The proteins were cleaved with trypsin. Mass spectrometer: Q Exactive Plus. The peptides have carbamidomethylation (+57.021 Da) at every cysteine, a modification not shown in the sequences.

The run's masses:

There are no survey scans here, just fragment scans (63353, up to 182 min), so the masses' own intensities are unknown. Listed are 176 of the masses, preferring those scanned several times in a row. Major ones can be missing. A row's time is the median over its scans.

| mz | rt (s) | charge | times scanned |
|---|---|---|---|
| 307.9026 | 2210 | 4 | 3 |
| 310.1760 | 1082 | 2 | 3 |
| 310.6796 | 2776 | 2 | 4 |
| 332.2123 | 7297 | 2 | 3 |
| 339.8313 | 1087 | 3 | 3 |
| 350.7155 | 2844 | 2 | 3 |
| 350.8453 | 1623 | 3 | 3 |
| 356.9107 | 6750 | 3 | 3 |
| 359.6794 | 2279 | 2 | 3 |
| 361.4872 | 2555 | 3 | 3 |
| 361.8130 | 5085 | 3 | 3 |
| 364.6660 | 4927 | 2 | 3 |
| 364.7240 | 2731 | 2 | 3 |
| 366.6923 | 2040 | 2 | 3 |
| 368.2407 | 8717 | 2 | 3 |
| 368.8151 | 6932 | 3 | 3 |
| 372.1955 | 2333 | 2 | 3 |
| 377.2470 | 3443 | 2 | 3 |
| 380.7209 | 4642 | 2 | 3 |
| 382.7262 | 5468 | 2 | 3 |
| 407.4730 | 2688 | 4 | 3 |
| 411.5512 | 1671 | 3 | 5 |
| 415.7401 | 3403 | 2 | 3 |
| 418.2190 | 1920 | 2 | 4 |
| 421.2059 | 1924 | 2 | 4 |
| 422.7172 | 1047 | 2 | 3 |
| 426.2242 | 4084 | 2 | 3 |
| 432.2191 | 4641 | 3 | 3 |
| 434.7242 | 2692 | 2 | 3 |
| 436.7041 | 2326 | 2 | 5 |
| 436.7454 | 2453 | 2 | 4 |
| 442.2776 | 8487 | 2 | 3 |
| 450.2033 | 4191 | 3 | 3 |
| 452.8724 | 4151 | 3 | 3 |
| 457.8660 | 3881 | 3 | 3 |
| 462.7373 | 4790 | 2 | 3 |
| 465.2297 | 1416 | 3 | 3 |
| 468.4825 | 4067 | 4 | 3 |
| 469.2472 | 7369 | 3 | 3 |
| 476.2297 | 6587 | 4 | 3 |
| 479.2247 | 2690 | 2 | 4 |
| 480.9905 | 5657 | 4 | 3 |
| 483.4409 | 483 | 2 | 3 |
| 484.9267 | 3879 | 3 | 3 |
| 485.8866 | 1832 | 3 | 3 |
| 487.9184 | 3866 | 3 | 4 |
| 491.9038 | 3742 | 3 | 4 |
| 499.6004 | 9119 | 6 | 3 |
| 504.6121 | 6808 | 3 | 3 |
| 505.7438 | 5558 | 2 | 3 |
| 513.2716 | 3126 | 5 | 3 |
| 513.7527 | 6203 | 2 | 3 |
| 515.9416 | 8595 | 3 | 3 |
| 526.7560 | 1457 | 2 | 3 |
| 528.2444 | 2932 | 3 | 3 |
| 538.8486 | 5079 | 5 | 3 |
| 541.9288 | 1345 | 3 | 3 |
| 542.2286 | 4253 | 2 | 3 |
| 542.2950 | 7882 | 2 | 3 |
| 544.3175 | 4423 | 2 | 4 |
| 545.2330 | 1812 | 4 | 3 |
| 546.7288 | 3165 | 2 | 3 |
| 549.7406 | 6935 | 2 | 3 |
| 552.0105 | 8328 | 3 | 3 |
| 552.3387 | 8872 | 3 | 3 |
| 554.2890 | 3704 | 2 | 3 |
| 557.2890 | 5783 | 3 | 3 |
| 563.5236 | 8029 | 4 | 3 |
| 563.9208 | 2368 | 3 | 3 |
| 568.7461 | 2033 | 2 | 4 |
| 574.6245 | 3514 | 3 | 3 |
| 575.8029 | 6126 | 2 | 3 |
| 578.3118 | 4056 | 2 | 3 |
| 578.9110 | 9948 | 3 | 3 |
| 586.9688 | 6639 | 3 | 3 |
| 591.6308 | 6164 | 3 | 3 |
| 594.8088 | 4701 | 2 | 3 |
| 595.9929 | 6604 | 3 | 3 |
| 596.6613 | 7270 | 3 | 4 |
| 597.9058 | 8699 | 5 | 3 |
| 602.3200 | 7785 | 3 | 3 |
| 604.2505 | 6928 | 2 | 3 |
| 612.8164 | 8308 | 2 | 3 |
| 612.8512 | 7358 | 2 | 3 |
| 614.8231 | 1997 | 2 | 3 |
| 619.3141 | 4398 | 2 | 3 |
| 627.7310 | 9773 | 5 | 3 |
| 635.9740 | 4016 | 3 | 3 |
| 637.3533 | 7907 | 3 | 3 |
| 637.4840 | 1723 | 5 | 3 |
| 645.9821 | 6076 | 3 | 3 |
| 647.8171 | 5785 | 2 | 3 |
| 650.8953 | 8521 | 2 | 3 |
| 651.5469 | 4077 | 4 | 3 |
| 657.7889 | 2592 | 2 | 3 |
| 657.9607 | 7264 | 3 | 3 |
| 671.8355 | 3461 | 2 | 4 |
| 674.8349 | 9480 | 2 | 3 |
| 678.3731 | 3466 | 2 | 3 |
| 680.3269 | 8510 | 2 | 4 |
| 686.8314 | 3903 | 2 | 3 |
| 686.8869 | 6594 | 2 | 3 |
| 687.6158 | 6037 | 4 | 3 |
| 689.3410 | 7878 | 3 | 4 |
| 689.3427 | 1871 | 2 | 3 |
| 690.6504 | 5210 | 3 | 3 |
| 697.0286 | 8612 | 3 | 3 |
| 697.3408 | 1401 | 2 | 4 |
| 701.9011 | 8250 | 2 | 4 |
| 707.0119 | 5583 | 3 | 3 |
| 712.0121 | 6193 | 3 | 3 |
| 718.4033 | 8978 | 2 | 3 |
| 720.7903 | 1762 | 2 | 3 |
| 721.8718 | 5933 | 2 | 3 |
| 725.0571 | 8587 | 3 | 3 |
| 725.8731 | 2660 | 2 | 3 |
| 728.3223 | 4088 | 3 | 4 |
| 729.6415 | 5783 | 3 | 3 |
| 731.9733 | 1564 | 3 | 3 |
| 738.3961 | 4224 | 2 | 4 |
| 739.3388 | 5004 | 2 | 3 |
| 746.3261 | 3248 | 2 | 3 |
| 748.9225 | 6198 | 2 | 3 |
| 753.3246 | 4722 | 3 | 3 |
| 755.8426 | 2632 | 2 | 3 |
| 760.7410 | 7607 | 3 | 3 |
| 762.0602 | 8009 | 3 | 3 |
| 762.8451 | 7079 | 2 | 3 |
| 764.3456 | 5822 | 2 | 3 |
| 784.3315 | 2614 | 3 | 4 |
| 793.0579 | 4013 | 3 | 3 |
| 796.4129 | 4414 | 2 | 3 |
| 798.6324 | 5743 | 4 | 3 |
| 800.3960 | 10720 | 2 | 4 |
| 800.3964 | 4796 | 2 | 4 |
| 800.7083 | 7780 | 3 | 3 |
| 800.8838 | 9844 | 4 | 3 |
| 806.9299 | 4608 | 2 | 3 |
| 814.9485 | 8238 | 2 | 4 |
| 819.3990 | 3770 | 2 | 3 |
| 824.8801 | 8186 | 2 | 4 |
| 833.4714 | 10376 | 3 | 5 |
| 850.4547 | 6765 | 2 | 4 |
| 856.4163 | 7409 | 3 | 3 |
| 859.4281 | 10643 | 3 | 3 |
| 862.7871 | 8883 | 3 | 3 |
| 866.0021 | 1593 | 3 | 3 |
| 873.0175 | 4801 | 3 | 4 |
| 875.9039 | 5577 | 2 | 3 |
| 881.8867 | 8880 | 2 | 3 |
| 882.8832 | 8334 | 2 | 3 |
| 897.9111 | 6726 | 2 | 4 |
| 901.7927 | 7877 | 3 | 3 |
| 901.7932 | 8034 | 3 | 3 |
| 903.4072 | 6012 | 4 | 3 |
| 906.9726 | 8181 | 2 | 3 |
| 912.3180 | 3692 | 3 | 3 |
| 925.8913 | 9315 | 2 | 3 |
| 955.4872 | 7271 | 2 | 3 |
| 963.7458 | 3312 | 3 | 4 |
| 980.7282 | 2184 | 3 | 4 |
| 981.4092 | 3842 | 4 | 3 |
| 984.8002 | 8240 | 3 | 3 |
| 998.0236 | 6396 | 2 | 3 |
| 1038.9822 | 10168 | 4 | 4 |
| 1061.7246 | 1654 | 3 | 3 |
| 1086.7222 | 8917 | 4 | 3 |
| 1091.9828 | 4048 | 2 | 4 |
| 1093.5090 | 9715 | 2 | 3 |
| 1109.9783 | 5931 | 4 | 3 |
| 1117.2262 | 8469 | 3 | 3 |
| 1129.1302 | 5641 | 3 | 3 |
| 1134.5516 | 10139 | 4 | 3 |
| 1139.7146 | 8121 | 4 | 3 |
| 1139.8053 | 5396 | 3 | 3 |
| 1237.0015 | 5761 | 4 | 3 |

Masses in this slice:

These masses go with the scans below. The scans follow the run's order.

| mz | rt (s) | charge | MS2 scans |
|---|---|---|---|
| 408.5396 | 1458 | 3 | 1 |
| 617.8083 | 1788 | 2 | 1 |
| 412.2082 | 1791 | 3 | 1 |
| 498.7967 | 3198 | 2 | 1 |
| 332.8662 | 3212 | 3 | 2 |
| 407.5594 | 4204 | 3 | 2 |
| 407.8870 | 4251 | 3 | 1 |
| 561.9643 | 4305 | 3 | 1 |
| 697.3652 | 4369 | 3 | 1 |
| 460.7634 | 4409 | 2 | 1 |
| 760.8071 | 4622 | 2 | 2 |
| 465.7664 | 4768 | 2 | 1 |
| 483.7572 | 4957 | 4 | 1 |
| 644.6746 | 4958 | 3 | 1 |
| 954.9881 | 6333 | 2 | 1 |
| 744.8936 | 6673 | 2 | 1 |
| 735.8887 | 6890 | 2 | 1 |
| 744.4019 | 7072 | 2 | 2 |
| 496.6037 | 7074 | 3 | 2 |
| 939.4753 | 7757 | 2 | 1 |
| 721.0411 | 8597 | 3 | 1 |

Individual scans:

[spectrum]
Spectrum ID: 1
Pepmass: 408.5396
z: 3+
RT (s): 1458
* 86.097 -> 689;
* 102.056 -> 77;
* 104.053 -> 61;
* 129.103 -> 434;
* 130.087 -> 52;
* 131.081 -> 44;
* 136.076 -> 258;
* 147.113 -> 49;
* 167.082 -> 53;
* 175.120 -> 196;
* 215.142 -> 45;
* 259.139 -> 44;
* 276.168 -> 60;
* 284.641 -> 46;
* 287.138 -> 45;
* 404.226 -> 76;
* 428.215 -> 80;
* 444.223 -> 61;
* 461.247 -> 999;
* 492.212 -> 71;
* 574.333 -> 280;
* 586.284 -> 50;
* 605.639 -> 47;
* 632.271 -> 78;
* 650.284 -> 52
Leading candidate: KDTM[Oxidation]ASIGQTR (confidence 0.99)
Annotated peaks: 86.097: immonium L/I | 104.053: immonium M | 175.120: y1 | 259.139: y2-NH3 | 276.168: y2 | 287.138: internal GQT | 404.226: y3 | 428.215: b4-CH4SO | 444.223: y4-NH3 | 461.247: y4 | 492.212: b4 | 574.333: y5 | 586.284: b6-CH4SO | 632.271: b6-H2O | 650.284: b6

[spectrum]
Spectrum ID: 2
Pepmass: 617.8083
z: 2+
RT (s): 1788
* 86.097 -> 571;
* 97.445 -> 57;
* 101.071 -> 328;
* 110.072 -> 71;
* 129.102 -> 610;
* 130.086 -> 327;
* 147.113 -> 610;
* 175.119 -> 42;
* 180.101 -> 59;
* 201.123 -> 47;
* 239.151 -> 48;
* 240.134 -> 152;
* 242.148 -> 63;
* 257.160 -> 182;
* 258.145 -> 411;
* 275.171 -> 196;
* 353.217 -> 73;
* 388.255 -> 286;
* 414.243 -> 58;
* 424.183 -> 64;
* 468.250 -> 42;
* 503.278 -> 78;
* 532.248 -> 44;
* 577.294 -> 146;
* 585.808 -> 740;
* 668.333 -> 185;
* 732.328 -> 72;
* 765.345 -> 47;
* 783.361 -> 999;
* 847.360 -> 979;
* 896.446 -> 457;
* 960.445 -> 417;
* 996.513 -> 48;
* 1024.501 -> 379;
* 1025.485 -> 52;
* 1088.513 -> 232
Leading candidate: LM[Oxidation]RDAEDLQK (confidence 0.99)
Annotated peaks: 86.097: immonium L/I | 101.071: immonium Q | 129.102: y1-H2O | 130.086: y1-NH3 | 147.113: y1 | 242.148: internal LQ | 257.160: y2-H2O | 258.145: y2-NH3 | 275.171: y2 | 388.255: y3 | 424.183: b7^2+ | 503.278: y4 | 532.248: b4 | 585.808: prec-CH4SO^2+ | 668.333: b6-CH4SO | 732.328: b6 | 783.361: b7-CH4SO | 847.360: b7 | 896.446: b8-CH4SO | 960.445: b8 | 1024.501: b9-CH4SO | 1088.513: b9

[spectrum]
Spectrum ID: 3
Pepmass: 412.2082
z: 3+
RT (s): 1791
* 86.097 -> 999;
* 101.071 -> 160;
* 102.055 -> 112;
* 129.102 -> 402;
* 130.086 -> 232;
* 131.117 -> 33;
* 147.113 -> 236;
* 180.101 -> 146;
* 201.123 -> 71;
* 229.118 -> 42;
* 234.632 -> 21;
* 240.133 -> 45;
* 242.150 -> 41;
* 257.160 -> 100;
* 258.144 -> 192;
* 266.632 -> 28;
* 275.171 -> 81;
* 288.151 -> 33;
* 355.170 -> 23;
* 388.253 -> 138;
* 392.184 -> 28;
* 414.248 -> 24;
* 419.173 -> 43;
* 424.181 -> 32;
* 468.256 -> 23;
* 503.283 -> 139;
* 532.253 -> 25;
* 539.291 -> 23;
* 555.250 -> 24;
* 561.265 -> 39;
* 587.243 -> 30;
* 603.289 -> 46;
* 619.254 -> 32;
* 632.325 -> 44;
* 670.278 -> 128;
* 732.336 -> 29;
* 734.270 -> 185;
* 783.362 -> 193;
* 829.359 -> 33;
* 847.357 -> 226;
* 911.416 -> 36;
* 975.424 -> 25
Same neutral mass as scan 2, at another charge and at about the same time. Shared peaks include that scan's b4, b6, b7, b7^2+, y1, y2, y3 and y4.
Leading candidate: LM[Oxidation]RDAEDLQK (confidence 0.99)
Annotated peaks: 86.097: immonium L/I | 101.071: immonium Q | 102.055: immonium E | 129.102: y1-H2O | 130.086: y1-NH3 | 147.113: y1 | 201.123: internal DL-CO | 229.118: internal DL | 242.150: internal LQ | 257.160: y2-H2O | 258.144: y2-NH3 | 266.632: b4^2+ | 275.171: y2 | 388.253: y3 | 419.173: internal M[Oxidation]RD | 424.181: b7^2+ | 468.256: b4-CH4SO | 503.283: y4 | 532.253: b4 | 539.291: b5-CH4SO | 561.265: y9^2+ | 603.289: b5 | 632.325: y5 | 732.336: b6 | 783.362: b7-CH4SO | 829.359: b7-H2O | 847.357: b7

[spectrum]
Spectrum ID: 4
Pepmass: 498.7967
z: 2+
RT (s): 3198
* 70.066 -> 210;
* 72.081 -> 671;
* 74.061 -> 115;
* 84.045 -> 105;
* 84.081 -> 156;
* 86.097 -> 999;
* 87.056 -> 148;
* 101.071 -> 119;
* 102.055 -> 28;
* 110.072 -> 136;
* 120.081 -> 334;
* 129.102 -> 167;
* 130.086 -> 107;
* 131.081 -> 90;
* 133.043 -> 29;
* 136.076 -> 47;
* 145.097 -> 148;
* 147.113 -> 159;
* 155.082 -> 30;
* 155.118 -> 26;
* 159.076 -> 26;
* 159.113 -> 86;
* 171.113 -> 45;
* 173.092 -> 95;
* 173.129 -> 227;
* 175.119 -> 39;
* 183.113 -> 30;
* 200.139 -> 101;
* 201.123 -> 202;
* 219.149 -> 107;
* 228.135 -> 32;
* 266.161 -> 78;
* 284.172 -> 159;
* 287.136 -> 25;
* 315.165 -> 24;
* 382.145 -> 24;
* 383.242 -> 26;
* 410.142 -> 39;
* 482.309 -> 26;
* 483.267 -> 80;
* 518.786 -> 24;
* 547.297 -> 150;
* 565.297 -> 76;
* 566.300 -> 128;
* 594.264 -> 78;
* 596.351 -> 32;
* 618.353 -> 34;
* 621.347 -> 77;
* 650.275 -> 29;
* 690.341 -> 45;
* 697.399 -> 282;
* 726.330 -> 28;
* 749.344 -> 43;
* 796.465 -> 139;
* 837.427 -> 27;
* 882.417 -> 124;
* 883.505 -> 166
Leading candidate: LSVSQVVHK (confidence 0.99)
Annotated peaks: 72.081: immonium V | 84.045: immonium Q-NH3 | 84.081: immonium K-NH3 | 86.097: immonium L/I | 101.071: immonium Q | 110.072: immonium H | 129.102: y1-H2O | 130.086: y1-NH3 | 147.113: y1 | 173.129: a2 | 183.113: b2-H2O | 200.139: internal QV-CO | 201.123: b2 | 228.135: internal QV | 266.161: y2-H2O | 284.172: y2 | 315.165: internal VSQ | 383.242: y3 | 482.309: y4 | 697.399: y6 | 796.465: y7 | 883.505: y8

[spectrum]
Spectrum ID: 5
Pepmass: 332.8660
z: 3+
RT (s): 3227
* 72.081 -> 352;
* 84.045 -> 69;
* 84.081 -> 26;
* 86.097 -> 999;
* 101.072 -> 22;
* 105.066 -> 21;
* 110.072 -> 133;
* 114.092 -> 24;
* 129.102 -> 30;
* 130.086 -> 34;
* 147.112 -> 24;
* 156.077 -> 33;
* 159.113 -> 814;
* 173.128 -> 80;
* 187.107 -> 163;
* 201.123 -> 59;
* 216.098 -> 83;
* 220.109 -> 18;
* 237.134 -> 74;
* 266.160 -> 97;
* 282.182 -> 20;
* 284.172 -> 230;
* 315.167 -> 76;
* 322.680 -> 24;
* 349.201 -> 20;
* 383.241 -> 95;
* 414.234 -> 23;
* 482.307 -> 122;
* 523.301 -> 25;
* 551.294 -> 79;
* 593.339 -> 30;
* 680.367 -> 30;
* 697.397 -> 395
The same neutral mass as scan 4, in a different charge state and at about the same time. The peaks in common include that scan's b2, y1, y2, y3, y4 and y6.
Leading candidate: LSVSQVVHK (confidence 0.99)
Annotated peaks: 72.081: immonium V | 84.045: immonium Q-NH3 | 84.081: immonium K-NH3 | 86.097: immonium L/I | 101.072: immonium Q | 110.072: immonium H | 129.102: y1-H2O | 130.086: y1-NH3 | 147.112: y1 | 159.113: internal SV-CO | 173.128: a2 | 187.107: internal SV | 201.123: b2 | 216.098: internal SQ | 237.134: internal VH | 266.160: y2-H2O | 282.182: b3-H2O | 284.172: y2 | 315.167: internal VSQ | 349.201: y6^2+ | 383.241: y3 | 414.234: internal VSQV | 482.307: y4 | 593.339: y5-NH3 | 680.367: y6-NH3 | 697.397: y6

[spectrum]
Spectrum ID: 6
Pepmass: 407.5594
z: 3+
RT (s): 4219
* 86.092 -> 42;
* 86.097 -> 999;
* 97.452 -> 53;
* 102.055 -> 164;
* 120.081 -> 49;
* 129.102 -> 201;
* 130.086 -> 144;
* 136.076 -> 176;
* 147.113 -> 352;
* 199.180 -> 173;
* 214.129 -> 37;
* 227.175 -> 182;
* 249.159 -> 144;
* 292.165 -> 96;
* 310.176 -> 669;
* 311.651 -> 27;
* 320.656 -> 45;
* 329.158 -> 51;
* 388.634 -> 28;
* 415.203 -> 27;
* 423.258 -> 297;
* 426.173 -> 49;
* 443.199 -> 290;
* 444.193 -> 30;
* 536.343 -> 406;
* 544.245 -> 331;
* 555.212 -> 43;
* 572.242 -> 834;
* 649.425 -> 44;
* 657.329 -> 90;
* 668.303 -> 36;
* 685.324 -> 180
Leading candidate: GRDNELLIYK (confidence 0.99)
Annotated peaks: 86.097: immonium L/I | 102.055: immonium E | 129.102: y1-H2O | 130.086: y1-NH3 | 136.076: immonium Y | 147.113: y1 | 199.180: internal LL-CO | 214.129: b2 | 227.175: internal LL | 292.165: y2-H2O | 310.176: y2 | 329.158: b3 | 415.203: a4 | 423.258: y3 | 426.173: b4-NH3 | 443.199: b4 | 536.343: y4 | 544.245: a5 | 555.212: b5-NH3 | 572.242: b5 | 649.425: y5 | 657.329: a6 | 668.303: b6-NH3 | 685.324: b6

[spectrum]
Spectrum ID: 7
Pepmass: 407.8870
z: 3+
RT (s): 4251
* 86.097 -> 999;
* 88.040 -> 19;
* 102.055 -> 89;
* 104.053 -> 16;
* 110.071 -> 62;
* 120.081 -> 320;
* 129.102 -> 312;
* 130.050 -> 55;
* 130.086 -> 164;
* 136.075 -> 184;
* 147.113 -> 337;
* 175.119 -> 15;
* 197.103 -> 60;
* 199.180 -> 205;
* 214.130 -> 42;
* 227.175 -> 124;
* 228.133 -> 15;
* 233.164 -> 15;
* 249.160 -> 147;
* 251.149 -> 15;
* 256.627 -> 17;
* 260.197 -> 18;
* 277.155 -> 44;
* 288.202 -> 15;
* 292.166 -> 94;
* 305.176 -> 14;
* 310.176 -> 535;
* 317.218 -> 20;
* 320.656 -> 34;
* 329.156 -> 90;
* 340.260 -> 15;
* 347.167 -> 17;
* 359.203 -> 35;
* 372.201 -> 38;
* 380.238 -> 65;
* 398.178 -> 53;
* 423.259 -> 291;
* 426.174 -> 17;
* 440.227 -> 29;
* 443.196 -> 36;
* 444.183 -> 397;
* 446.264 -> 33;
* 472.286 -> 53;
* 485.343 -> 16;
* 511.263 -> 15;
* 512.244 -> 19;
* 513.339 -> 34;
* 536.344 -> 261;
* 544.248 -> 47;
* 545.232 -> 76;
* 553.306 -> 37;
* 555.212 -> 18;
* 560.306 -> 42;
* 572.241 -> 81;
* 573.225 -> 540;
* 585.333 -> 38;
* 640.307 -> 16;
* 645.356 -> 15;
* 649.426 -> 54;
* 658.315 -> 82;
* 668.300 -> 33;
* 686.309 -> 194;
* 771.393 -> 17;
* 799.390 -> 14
Against scan 6, the neutral mass is about 0.98 Da heavier. Recurring here: that scan's b2, b3, y1, y2, y3, y4 and y5. Shifted by that mass: scan 6's b4 to 444.183, b5 to 573.225, b6 to 686.309.
Leading candidate: GRDN[Deamidated]ELLIYK (confidence 0.98)
Annotated peaks: 86.097: immonium L/I | 88.040: immonium D | 102.055: immonium E | 129.102: y1-H2O | 130.086: y1-NH3 | 136.075: immonium Y | 147.113: y1 | 197.103: b2-NH3 | 199.180: internal LL-CO | 214.130: b2 | 227.175: internal LL | 249.160: internal IY-CO | 277.155: internal IY | 292.166: y2-H2O | 310.176: y2 | 329.156: b3 | 340.260: internal LLI | 423.259: y3 | 426.174: b4-H2O | 444.183: b4 | 536.344: y4 | 545.232: a5 | 555.212: b5-H2O | 573.225: b5 | 649.426: y5 | 658.315: a6 | 668.300: b6-H2O | 686.309: b6 | 771.393: a7 | 799.390: b7

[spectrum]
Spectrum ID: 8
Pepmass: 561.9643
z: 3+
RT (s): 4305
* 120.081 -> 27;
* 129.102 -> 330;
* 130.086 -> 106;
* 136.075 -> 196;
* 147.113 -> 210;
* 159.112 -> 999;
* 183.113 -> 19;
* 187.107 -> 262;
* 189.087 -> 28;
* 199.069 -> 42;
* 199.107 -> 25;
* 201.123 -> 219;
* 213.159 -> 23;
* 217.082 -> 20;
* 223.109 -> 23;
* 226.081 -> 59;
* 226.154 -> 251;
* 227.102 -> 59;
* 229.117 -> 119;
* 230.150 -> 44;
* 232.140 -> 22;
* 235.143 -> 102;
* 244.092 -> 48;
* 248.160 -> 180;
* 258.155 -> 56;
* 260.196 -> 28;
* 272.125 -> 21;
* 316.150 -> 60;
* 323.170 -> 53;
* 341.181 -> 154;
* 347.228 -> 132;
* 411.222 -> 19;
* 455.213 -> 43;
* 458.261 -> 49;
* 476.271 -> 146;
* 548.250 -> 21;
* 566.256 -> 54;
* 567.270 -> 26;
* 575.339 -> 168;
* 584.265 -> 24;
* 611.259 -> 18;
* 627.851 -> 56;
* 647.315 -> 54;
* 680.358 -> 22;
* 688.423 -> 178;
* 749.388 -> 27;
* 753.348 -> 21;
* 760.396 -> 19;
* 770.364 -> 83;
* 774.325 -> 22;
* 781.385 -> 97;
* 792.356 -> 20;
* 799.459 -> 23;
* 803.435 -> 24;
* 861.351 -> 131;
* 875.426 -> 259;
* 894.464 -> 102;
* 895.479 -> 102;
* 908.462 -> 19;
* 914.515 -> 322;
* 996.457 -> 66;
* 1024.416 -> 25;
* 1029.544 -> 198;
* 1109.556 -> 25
Leading candidate: SVENPKDPELVESIK (confidence 0.99)
Annotated peaks: 129.102: y1-H2O | 130.086: y1-NH3 | 147.113: y1 | 159.112: a2 | 183.113: internal SI-H2O | 187.107: b2 | 189.087: internal ES-CO | 199.069: internal ES-H2O | 199.107: internal PE-CO | 201.123: internal SI | 213.159: internal LV | 217.082: internal ES | 226.081: internal EN-H2O | 226.154: internal PK | 227.102: internal PE | 229.117: internal VE | 244.092: internal EN | 260.196: y2 | 316.150: b3 | 341.181: internal PKD | 347.228: y3 | 455.213: internal DPEL | 458.261: y4-H2O | 476.271: y4 | 575.339: y5 | 627.851: y11^2+ | 680.358: internal PKDPEL | 688.423: y6 | 749.388: y13^2+ | 770.364: b7 | 799.459: y7-H2O | 914.515: y8 | 996.457: b9 | 1029.544: y9

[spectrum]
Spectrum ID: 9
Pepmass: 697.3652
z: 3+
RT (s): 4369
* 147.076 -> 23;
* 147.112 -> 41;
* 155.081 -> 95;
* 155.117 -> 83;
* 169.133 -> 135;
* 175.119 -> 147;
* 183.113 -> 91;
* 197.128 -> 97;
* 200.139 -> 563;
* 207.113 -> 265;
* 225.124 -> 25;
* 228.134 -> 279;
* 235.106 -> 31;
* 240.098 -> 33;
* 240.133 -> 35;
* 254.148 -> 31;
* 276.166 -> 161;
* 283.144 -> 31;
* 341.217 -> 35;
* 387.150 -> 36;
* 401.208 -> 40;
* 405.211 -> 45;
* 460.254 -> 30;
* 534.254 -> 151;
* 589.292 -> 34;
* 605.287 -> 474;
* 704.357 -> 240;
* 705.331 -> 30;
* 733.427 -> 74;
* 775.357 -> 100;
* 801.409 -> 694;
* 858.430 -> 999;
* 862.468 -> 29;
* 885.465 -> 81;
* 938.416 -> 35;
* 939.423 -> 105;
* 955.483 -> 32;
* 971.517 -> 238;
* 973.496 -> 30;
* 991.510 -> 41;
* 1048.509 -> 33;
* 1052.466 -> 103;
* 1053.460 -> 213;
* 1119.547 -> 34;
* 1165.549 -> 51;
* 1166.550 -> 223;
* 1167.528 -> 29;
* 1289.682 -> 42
Leading candidate: AYKKELEEQLGPVAEETR (confidence 0.99)
Annotated peaks: 155.081: internal GP | 169.133: internal PV-CO | 175.119: y1 | 197.128: internal PV | 207.113: a2 | 235.106: b2 | 254.148: internal GPV | 276.166: y2 | 387.150: internal EEQ | 401.208: y7^2+ | 405.211: y3 | 534.254: y4 | 605.287: y5 | 704.357: y6 | 733.427: b6 | 801.409: y7 | 858.430: y8 | 862.468: b7 | 971.517: y9 | 973.496: b8-H2O | 991.510: b8 | 1289.682: b11

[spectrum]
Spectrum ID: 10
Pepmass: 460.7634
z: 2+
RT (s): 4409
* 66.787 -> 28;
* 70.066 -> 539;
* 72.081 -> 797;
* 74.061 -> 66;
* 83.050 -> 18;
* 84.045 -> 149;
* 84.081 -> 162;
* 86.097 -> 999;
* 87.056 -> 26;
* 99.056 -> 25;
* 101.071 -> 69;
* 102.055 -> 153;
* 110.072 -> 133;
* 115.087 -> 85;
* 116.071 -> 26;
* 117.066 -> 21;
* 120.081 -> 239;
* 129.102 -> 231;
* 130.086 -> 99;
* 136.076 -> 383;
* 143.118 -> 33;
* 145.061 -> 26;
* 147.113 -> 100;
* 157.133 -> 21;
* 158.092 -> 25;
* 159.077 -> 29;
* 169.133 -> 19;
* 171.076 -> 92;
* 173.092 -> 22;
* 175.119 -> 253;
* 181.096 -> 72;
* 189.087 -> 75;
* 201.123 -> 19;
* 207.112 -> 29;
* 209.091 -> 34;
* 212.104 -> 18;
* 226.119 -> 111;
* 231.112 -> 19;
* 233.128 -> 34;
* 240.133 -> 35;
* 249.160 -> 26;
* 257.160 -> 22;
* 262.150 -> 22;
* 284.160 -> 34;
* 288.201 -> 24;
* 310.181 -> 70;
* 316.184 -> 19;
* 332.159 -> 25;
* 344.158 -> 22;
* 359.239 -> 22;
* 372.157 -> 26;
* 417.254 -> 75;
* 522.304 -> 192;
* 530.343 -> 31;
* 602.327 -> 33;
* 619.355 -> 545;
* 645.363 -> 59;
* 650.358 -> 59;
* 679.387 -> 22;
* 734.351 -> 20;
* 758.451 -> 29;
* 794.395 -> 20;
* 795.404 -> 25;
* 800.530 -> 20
Leading candidate: no peptide assigned

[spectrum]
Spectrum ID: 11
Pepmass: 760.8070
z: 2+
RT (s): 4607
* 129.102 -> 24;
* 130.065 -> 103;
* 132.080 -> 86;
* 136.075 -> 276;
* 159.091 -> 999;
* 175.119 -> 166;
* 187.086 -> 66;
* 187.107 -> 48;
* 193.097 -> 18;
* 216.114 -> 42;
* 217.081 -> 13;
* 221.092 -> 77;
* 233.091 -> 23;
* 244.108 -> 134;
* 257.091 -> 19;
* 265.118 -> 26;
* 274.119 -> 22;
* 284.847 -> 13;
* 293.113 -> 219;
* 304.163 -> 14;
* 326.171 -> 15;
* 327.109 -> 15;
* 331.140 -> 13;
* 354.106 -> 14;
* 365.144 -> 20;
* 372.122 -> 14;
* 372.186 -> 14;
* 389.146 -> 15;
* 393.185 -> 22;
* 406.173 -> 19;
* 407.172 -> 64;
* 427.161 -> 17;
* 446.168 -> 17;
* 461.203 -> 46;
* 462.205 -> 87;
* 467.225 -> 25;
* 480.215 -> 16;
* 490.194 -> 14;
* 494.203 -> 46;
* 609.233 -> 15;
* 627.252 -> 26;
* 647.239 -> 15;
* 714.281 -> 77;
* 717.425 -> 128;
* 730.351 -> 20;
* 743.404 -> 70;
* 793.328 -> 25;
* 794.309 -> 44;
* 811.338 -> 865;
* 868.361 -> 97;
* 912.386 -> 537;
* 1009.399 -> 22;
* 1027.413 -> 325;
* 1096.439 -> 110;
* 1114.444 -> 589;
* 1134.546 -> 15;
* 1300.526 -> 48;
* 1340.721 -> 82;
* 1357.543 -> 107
Leading candidate: YGWSDTPSCYER (confidence 0.99)
Annotated peaks: 136.075: immonium Y | 159.091: immonium W | 175.119: y1 | 193.097: a2 | 216.114: internal GW-CO | 217.081: internal DT | 221.092: b2 | 244.108: internal GW | 265.118: internal YE-CO | 274.119: internal WS | 293.113: internal YE | 304.163: y2 | 331.140: internal GWS | 389.146: internal WSD | 406.173: y6^2+ | 407.172: b3 | 446.168: internal GWSD | 467.225: y3 | 490.194: internal WSDT | 494.203: b4 | 609.233: b5 | 627.252: y4 | 714.281: y5 | 793.328: y6-H2O | 794.309: y6-NH3 | 811.338: y6 | 912.386: y7 | 1009.399: y8-H2O | 1027.413: y8 | 1096.439: y9-H2O | 1114.444: y9 | 1300.526: y10 | 1357.543: y11

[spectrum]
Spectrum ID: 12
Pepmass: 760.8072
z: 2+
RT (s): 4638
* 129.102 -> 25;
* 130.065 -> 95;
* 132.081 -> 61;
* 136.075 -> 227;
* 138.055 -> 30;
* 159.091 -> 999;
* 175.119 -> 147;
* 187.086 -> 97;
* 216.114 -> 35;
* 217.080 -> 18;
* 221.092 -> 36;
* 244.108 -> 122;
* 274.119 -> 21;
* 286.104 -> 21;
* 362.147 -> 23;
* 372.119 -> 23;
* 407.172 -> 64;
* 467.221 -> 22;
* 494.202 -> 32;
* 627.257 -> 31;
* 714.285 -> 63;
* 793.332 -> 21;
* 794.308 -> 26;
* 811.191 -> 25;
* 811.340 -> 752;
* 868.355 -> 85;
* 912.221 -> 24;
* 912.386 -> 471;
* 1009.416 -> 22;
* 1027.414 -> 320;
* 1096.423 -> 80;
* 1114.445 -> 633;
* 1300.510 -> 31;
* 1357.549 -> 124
Same precursor as scan 11. Shared peaks include that scan's y4, y5, y6, y7, y8, y9, y10 and y11.
Leading candidate: YGWSDTPSCYER (confidence 0.99)
Annotated peaks: 136.075: immonium Y | 159.091: immonium W | 175.119: y1 | 216.114: internal GW-CO | 217.080: internal DT | 221.092: b2 | 244.108: internal GW | 274.119: internal WS | 407.172: b3 | 467.221: y3 | 494.202: b4 | 627.257: y4 | 714.285: y5 | 793.332: y6-H2O | 794.308: y6-NH3 | 811.340: y6 | 912.386: y7 | 1009.416: y8-H2O | 1027.414: y8 | 1096.423: y9-H2O | 1114.445: y9 | 1300.510: y10 | 1357.549: y11

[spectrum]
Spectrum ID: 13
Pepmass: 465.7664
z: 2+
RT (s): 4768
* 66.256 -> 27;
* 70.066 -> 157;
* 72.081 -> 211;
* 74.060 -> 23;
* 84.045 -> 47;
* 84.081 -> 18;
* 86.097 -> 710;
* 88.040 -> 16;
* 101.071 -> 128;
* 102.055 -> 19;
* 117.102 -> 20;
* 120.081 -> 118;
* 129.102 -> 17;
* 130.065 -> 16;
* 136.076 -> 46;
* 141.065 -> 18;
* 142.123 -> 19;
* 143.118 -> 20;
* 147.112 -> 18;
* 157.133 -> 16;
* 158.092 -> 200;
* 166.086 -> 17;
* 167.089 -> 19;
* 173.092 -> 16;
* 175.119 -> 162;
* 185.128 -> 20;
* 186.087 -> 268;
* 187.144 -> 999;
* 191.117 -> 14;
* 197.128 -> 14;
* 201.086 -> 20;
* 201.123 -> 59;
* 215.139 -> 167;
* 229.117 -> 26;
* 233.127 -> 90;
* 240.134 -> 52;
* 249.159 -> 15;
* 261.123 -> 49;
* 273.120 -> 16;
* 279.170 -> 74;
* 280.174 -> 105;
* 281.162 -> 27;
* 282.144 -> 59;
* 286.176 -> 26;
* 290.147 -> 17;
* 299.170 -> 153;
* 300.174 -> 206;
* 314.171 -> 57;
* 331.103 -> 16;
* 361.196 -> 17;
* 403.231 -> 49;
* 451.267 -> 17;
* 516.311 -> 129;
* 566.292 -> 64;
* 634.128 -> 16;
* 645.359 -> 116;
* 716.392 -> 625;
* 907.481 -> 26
Leading candidate: TIAEIIDR (confidence 0.99)
Annotated peaks: 74.060: a1 | 84.045: immonium E-H2O | 86.097: immonium L/I | 88.040: immonium D | 102.055: immonium E | 157.133: internal IA-CO | 158.092: y1-NH3 | 173.092: internal AE-CO | 175.119: y1 | 185.128: internal IA | 187.144: a2 | 197.128: b2-H2O | 201.086: internal AE | 201.123: internal ID-CO | 215.139: b2 | 229.117: internal ID | 273.120: y2-NH3 | 286.176: b3 | 290.147: y2 | 314.171: internal IAE | 403.231: y3 | 516.311: y4 | 645.359: y5 | 716.392: y6

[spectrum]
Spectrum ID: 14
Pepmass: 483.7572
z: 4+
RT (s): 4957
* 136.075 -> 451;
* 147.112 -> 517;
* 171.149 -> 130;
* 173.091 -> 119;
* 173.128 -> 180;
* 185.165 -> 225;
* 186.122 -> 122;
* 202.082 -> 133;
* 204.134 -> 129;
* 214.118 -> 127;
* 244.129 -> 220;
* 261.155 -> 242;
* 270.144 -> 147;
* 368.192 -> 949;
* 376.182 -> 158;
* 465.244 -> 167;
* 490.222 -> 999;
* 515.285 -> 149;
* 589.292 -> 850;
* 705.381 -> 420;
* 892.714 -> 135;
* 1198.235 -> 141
Leading candidate: LVHAHFPINSNIVNDNK (confidence 0.90)
Annotated peaks: 147.112: y1 | 185.165: a2 | 186.122: internal VN-CO | 202.082: internal NS | 214.118: internal VN | 244.129: y2-NH3 | 261.155: y2 | 376.182: y3 | 490.222: y4 | 515.285: b9^2+ | 589.292: y5 | 705.381: b6

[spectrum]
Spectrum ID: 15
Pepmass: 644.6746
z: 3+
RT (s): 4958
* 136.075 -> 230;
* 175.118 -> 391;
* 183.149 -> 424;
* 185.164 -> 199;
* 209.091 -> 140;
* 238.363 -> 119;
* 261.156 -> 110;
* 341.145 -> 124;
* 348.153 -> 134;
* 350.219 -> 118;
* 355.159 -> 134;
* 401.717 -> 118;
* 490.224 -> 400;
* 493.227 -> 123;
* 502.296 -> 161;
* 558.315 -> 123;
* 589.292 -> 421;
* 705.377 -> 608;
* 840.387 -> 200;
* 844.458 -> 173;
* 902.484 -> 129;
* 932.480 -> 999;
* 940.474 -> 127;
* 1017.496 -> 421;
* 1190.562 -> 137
Same neutral mass as scan 14, in a different charge state and at about the same time. The peaks in common include scan 14's b6, y2, y4 and y5.
Leading candidate: LVHAHFPINSNIVNDNK (confidence 0.99)
Annotated peaks: 185.164: a2 | 261.156: y2 | 350.219: b3 | 401.717: b7^2+ | 490.224: y4 | 493.227: internal HAHF | 558.315: b5 | 589.292: y5 | 705.377: b6 | 1017.496: y9

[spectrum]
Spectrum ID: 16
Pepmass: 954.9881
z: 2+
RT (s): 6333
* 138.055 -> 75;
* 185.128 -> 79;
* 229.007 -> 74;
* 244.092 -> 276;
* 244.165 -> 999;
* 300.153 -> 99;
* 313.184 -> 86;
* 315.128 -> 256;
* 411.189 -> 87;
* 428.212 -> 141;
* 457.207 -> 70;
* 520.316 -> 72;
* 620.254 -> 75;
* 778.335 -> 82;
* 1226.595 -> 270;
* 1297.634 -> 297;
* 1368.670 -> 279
Leading candidate: LAQDLAASYDQNVYIPK (confidence 0.99)
Annotated peaks: 185.128: b2 | 244.092: internal QD | 244.165: y2 | 300.153: internal DLA | 313.184: b3 | 315.128: internal AQD | 411.189: b4-NH3 | 428.212: b4 | 520.316: y4 | 1226.595: y10 | 1297.634: y11 | 1368.670: y12

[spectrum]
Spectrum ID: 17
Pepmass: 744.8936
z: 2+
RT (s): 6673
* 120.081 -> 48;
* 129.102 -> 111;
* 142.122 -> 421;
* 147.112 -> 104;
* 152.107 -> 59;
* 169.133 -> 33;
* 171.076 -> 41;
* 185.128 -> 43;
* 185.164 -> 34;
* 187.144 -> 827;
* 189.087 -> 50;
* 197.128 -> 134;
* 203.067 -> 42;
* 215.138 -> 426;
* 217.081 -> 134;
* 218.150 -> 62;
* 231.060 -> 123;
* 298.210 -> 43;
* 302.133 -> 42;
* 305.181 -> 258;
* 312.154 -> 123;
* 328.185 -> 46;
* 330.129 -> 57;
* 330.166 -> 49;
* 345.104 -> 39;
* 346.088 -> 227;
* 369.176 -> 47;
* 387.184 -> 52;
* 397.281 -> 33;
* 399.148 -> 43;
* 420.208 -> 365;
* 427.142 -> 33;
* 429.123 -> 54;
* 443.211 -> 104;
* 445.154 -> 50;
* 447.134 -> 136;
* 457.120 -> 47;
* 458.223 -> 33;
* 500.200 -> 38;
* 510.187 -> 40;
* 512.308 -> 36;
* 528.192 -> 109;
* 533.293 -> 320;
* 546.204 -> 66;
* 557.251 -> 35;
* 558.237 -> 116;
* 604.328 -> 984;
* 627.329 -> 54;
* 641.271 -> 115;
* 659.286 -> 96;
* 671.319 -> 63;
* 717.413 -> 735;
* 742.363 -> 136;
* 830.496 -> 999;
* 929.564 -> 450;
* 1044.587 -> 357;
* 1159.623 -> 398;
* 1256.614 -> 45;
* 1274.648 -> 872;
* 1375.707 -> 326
Leading candidate: ITDN[Deamidated]DVLIAIDSAK (confidence 0.99)
Annotated peaks: 129.102: y1-H2O | 147.112: y1 | 185.128: internal IA | 187.144: a2 | 189.087: internal TD-CO | 197.128: b2-H2O | 203.067: internal DS | 215.138: b2 | 217.081: internal TD | 218.150: y2 | 231.060: internal DN[Deamidated] | 298.210: internal LIA | 305.181: y3 | 312.154: b3-H2O | 328.185: internal DVL | 330.129: internal N[Deamidated]DV | 330.166: b3 | 346.088: internal DN[Deamidated]D | 387.184: internal AIDS | 397.281: internal VLIA | 420.208: y4 | 443.211: internal N[Deamidated]DVL | 445.154: internal DN[Deamidated]DV | 447.134: internal TDN[Deamidated]D | 533.293: y5 | 604.328: y6 | 641.271: b6-H2O | 659.286: b6 | 717.413: y7 | 830.496: y8 | 929.564: y9 | 1044.587: y10 | 1159.623: y11 | 1274.648: y12 | 1375.707: y13

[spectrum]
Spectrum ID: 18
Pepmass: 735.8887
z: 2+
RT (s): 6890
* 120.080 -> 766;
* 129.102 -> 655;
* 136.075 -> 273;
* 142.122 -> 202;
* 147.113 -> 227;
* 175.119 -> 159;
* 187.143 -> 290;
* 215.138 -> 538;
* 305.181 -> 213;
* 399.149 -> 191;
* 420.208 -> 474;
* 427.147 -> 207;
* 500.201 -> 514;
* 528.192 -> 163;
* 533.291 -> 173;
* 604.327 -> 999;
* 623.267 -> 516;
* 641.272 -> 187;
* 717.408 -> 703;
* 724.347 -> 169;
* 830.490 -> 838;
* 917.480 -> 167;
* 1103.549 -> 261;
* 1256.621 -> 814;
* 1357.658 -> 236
Against scan 17, the neutral mass is about 18.01 Da lighter. Recurring here: that scan's b2, y1, y3, y4, y5, y6, y7 and y8. Moved by the same mass: scan 17's b6 to 641.272, y12 to 1256.621.
Leading candidate: ITDN[Ammonia-loss]DVLIAIDSAK (confidence 0.70)
Annotated peaks: 129.102: y1-H2O | 147.113: y1 | 187.143: a2 | 215.138: b2 | 305.181: y3 | 420.208: y4 | 427.147: internal DN[Ammonia-loss]DV | 533.291: y5 | 604.327: y6 | 623.267: b6-H2O | 641.272: b6 | 717.408: y7 | 830.490: y8 | 1256.621: y12 | 1357.658: y13

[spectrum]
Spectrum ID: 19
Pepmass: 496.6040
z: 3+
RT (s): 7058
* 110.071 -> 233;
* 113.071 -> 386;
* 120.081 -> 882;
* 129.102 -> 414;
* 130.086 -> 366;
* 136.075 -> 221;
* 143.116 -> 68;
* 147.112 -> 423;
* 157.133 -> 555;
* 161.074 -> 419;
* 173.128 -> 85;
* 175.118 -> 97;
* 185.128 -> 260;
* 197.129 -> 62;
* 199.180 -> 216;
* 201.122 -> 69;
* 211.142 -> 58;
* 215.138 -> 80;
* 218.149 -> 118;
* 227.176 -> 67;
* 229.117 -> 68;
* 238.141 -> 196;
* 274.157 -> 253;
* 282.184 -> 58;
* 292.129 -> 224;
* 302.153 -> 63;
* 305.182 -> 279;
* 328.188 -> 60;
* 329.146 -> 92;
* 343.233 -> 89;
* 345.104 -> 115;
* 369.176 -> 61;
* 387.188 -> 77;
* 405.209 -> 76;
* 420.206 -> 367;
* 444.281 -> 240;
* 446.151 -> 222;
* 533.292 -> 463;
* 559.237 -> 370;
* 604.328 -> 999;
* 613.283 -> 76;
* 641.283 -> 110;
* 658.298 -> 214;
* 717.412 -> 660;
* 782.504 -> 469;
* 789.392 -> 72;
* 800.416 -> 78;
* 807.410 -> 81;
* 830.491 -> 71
Relative to scan 17, this peptide measures about 0.98 Da lighter. The peaks in common include scan 17's y1, y2, y3, y4, y5, y6, y7 and y8. Shifted by that mass: that scan's b6 to 658.298.
Leading candidate: ITDNDVLIAIDSAK (confidence 0.99)
Annotated peaks: 129.102: y1-H2O | 130.086: y1-NH3 | 147.112: y1 | 157.133: internal IA-CO | 185.128: internal IA | 197.129: b2-H2O | 199.180: internal LI-CO | 201.122: y2-NH3 | 215.138: b2 | 218.149: y2 | 227.176: internal LI | 229.117: internal ID | 305.182: y3 | 328.188: internal DVL | 329.146: internal NDV | 345.104: internal DND | 387.188: internal AIDS | 420.206: y4 | 446.151: internal TDND | 533.292: y5 | 559.237: b5 | 604.328: y6 | 641.283: b6-NH3 | 658.298: b6 | 717.412: y7 | 830.491: y8

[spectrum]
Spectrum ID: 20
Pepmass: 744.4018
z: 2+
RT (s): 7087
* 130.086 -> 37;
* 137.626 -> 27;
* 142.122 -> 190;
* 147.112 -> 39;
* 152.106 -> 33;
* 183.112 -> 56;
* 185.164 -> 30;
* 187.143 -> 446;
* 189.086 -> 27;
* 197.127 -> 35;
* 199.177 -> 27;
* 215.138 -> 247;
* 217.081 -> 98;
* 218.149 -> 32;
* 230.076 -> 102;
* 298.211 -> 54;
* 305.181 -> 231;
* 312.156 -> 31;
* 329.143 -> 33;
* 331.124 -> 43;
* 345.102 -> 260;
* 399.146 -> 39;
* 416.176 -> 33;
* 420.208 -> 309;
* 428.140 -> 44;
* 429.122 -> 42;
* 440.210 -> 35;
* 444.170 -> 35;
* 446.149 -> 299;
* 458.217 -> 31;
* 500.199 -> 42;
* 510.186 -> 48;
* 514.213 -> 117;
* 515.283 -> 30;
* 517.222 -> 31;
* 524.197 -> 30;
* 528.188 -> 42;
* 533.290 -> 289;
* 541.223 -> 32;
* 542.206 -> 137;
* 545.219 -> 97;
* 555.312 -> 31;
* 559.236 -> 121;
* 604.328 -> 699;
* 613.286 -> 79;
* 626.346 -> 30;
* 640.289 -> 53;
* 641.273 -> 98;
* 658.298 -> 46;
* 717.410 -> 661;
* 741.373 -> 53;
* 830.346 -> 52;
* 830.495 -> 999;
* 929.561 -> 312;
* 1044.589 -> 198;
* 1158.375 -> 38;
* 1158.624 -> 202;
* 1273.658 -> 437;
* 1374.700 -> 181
The same neutral mass as scan 19, in a different charge state and at about the same time. Recurring here: that scan's y1, y2, y3, y4, y5, y6, y7 and y8.
Leading candidate: ITDNDVLIAIDSAK (confidence 0.99)
Annotated peaks: 130.086: y1-NH3 | 147.112: y1 | 187.143: a2 | 189.086: internal TD-CO | 197.127: b2-H2O | 215.138: b2 | 217.081: internal TD | 218.149: y2 | 230.076: internal DN | 298.211: internal LIA | 305.181: y3 | 312.156: b3-H2O | 329.143: internal NDV | 331.124: internal TDN | 345.102: internal DND | 420.208: y4 | 444.170: internal DNDV | 446.149: internal TDND | 515.283: y5-H2O | 533.290: y5 | 541.223: b5-H2O | 542.206: b5-NH3 | 559.236: b5 | 604.328: y6 | 640.289: b6-H2O | 641.273: b6-NH3 | 658.298: b6 | 717.410: y7 | 830.495: y8 | 929.561: y9 | 1044.589: y10 | 1158.624: y11 | 1273.658: y12 | 1374.700: y13

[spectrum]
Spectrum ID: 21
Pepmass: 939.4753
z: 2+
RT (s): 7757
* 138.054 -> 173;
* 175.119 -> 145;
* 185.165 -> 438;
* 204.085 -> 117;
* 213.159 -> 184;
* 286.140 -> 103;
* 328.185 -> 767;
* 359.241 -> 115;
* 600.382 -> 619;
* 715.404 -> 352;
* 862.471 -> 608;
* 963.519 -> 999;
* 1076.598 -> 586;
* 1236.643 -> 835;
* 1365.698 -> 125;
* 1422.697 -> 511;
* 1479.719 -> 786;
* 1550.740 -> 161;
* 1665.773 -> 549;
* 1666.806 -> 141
Leading candidate: IVDAGGECLTFDQLALR (confidence 0.99)
Annotated peaks: 175.119: y1 | 185.165: a2 | 213.159: b2 | 286.140: internal VDA | 328.185: b3 | 359.241: y3 | 600.382: y5 | 715.404: y6 | 862.471: y7 | 963.519: y8 | 1076.598: y9 | 1236.643: y10 | 1365.698: y11 | 1422.697: y12 | 1479.719: y13 | 1550.740: y14 | 1665.773: y15

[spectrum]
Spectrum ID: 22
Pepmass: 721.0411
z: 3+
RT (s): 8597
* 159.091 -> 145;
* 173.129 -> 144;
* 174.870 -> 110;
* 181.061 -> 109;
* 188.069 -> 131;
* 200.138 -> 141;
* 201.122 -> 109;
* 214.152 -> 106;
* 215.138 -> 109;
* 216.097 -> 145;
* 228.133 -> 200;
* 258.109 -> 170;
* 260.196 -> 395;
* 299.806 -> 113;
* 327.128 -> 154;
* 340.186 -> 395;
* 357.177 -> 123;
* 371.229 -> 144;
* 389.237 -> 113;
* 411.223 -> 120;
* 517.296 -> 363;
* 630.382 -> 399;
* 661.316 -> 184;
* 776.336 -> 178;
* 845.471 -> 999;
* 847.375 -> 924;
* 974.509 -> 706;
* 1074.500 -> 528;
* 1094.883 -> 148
Leading candidate: APLESYADIGGLESQIQEIK (confidence 0.99)
Annotated peaks: 216.097: internal SQ | 228.133: internal IGG | 258.109: internal QE | 260.196: y2 | 340.186: internal PLE | 357.177: internal ADIG | 371.229: y3-H2O | 389.237: y3 | 411.223: b4 | 517.296: y4 | 630.382: y5 | 661.316: b6 | 845.471: y7 | 847.375: b8 | 974.509: y8 | 1074.500: b11

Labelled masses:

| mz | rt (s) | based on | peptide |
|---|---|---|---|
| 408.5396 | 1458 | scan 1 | KDTM[Oxidation]ASIGQTR |
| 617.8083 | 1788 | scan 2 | LM[Oxidation]RDAEDLQK |
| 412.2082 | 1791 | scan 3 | LM[Oxidation]RDAEDLQK |
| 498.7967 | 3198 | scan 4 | LSVSQVVHK |
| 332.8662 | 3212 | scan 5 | LSVSQVVHK |
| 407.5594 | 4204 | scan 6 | GRDNELLIYK |
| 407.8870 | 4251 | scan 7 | GRDN[Deamidated]ELLIYK |
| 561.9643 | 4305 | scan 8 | SVENPKDPELVESIK |
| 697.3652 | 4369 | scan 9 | AYKKELEEQLGPVAEETR |
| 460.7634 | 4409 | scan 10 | unlabelled |
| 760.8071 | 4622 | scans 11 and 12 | YGWSDTPSCYER |
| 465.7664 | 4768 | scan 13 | TIAEIIDR |
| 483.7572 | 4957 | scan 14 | LVHAHFPINSNIVNDNK |
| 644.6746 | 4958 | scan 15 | LVHAHFPINSNIVNDNK |
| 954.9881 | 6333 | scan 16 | LAQDLAASYDQNVYIPK |
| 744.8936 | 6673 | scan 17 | ITDN[Deamidated]DVLIAIDSAK |
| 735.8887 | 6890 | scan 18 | ITDN[Ammonia-loss]DVLIAIDSAK (uncertain) |
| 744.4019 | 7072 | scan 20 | ITDNDVLIAIDSAK |
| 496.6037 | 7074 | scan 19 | ITDNDVLIAIDSAK |
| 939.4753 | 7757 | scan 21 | IVDAGGECLTFDQLALR |
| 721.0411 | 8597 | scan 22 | APLESYADIGGLESQIQEIK |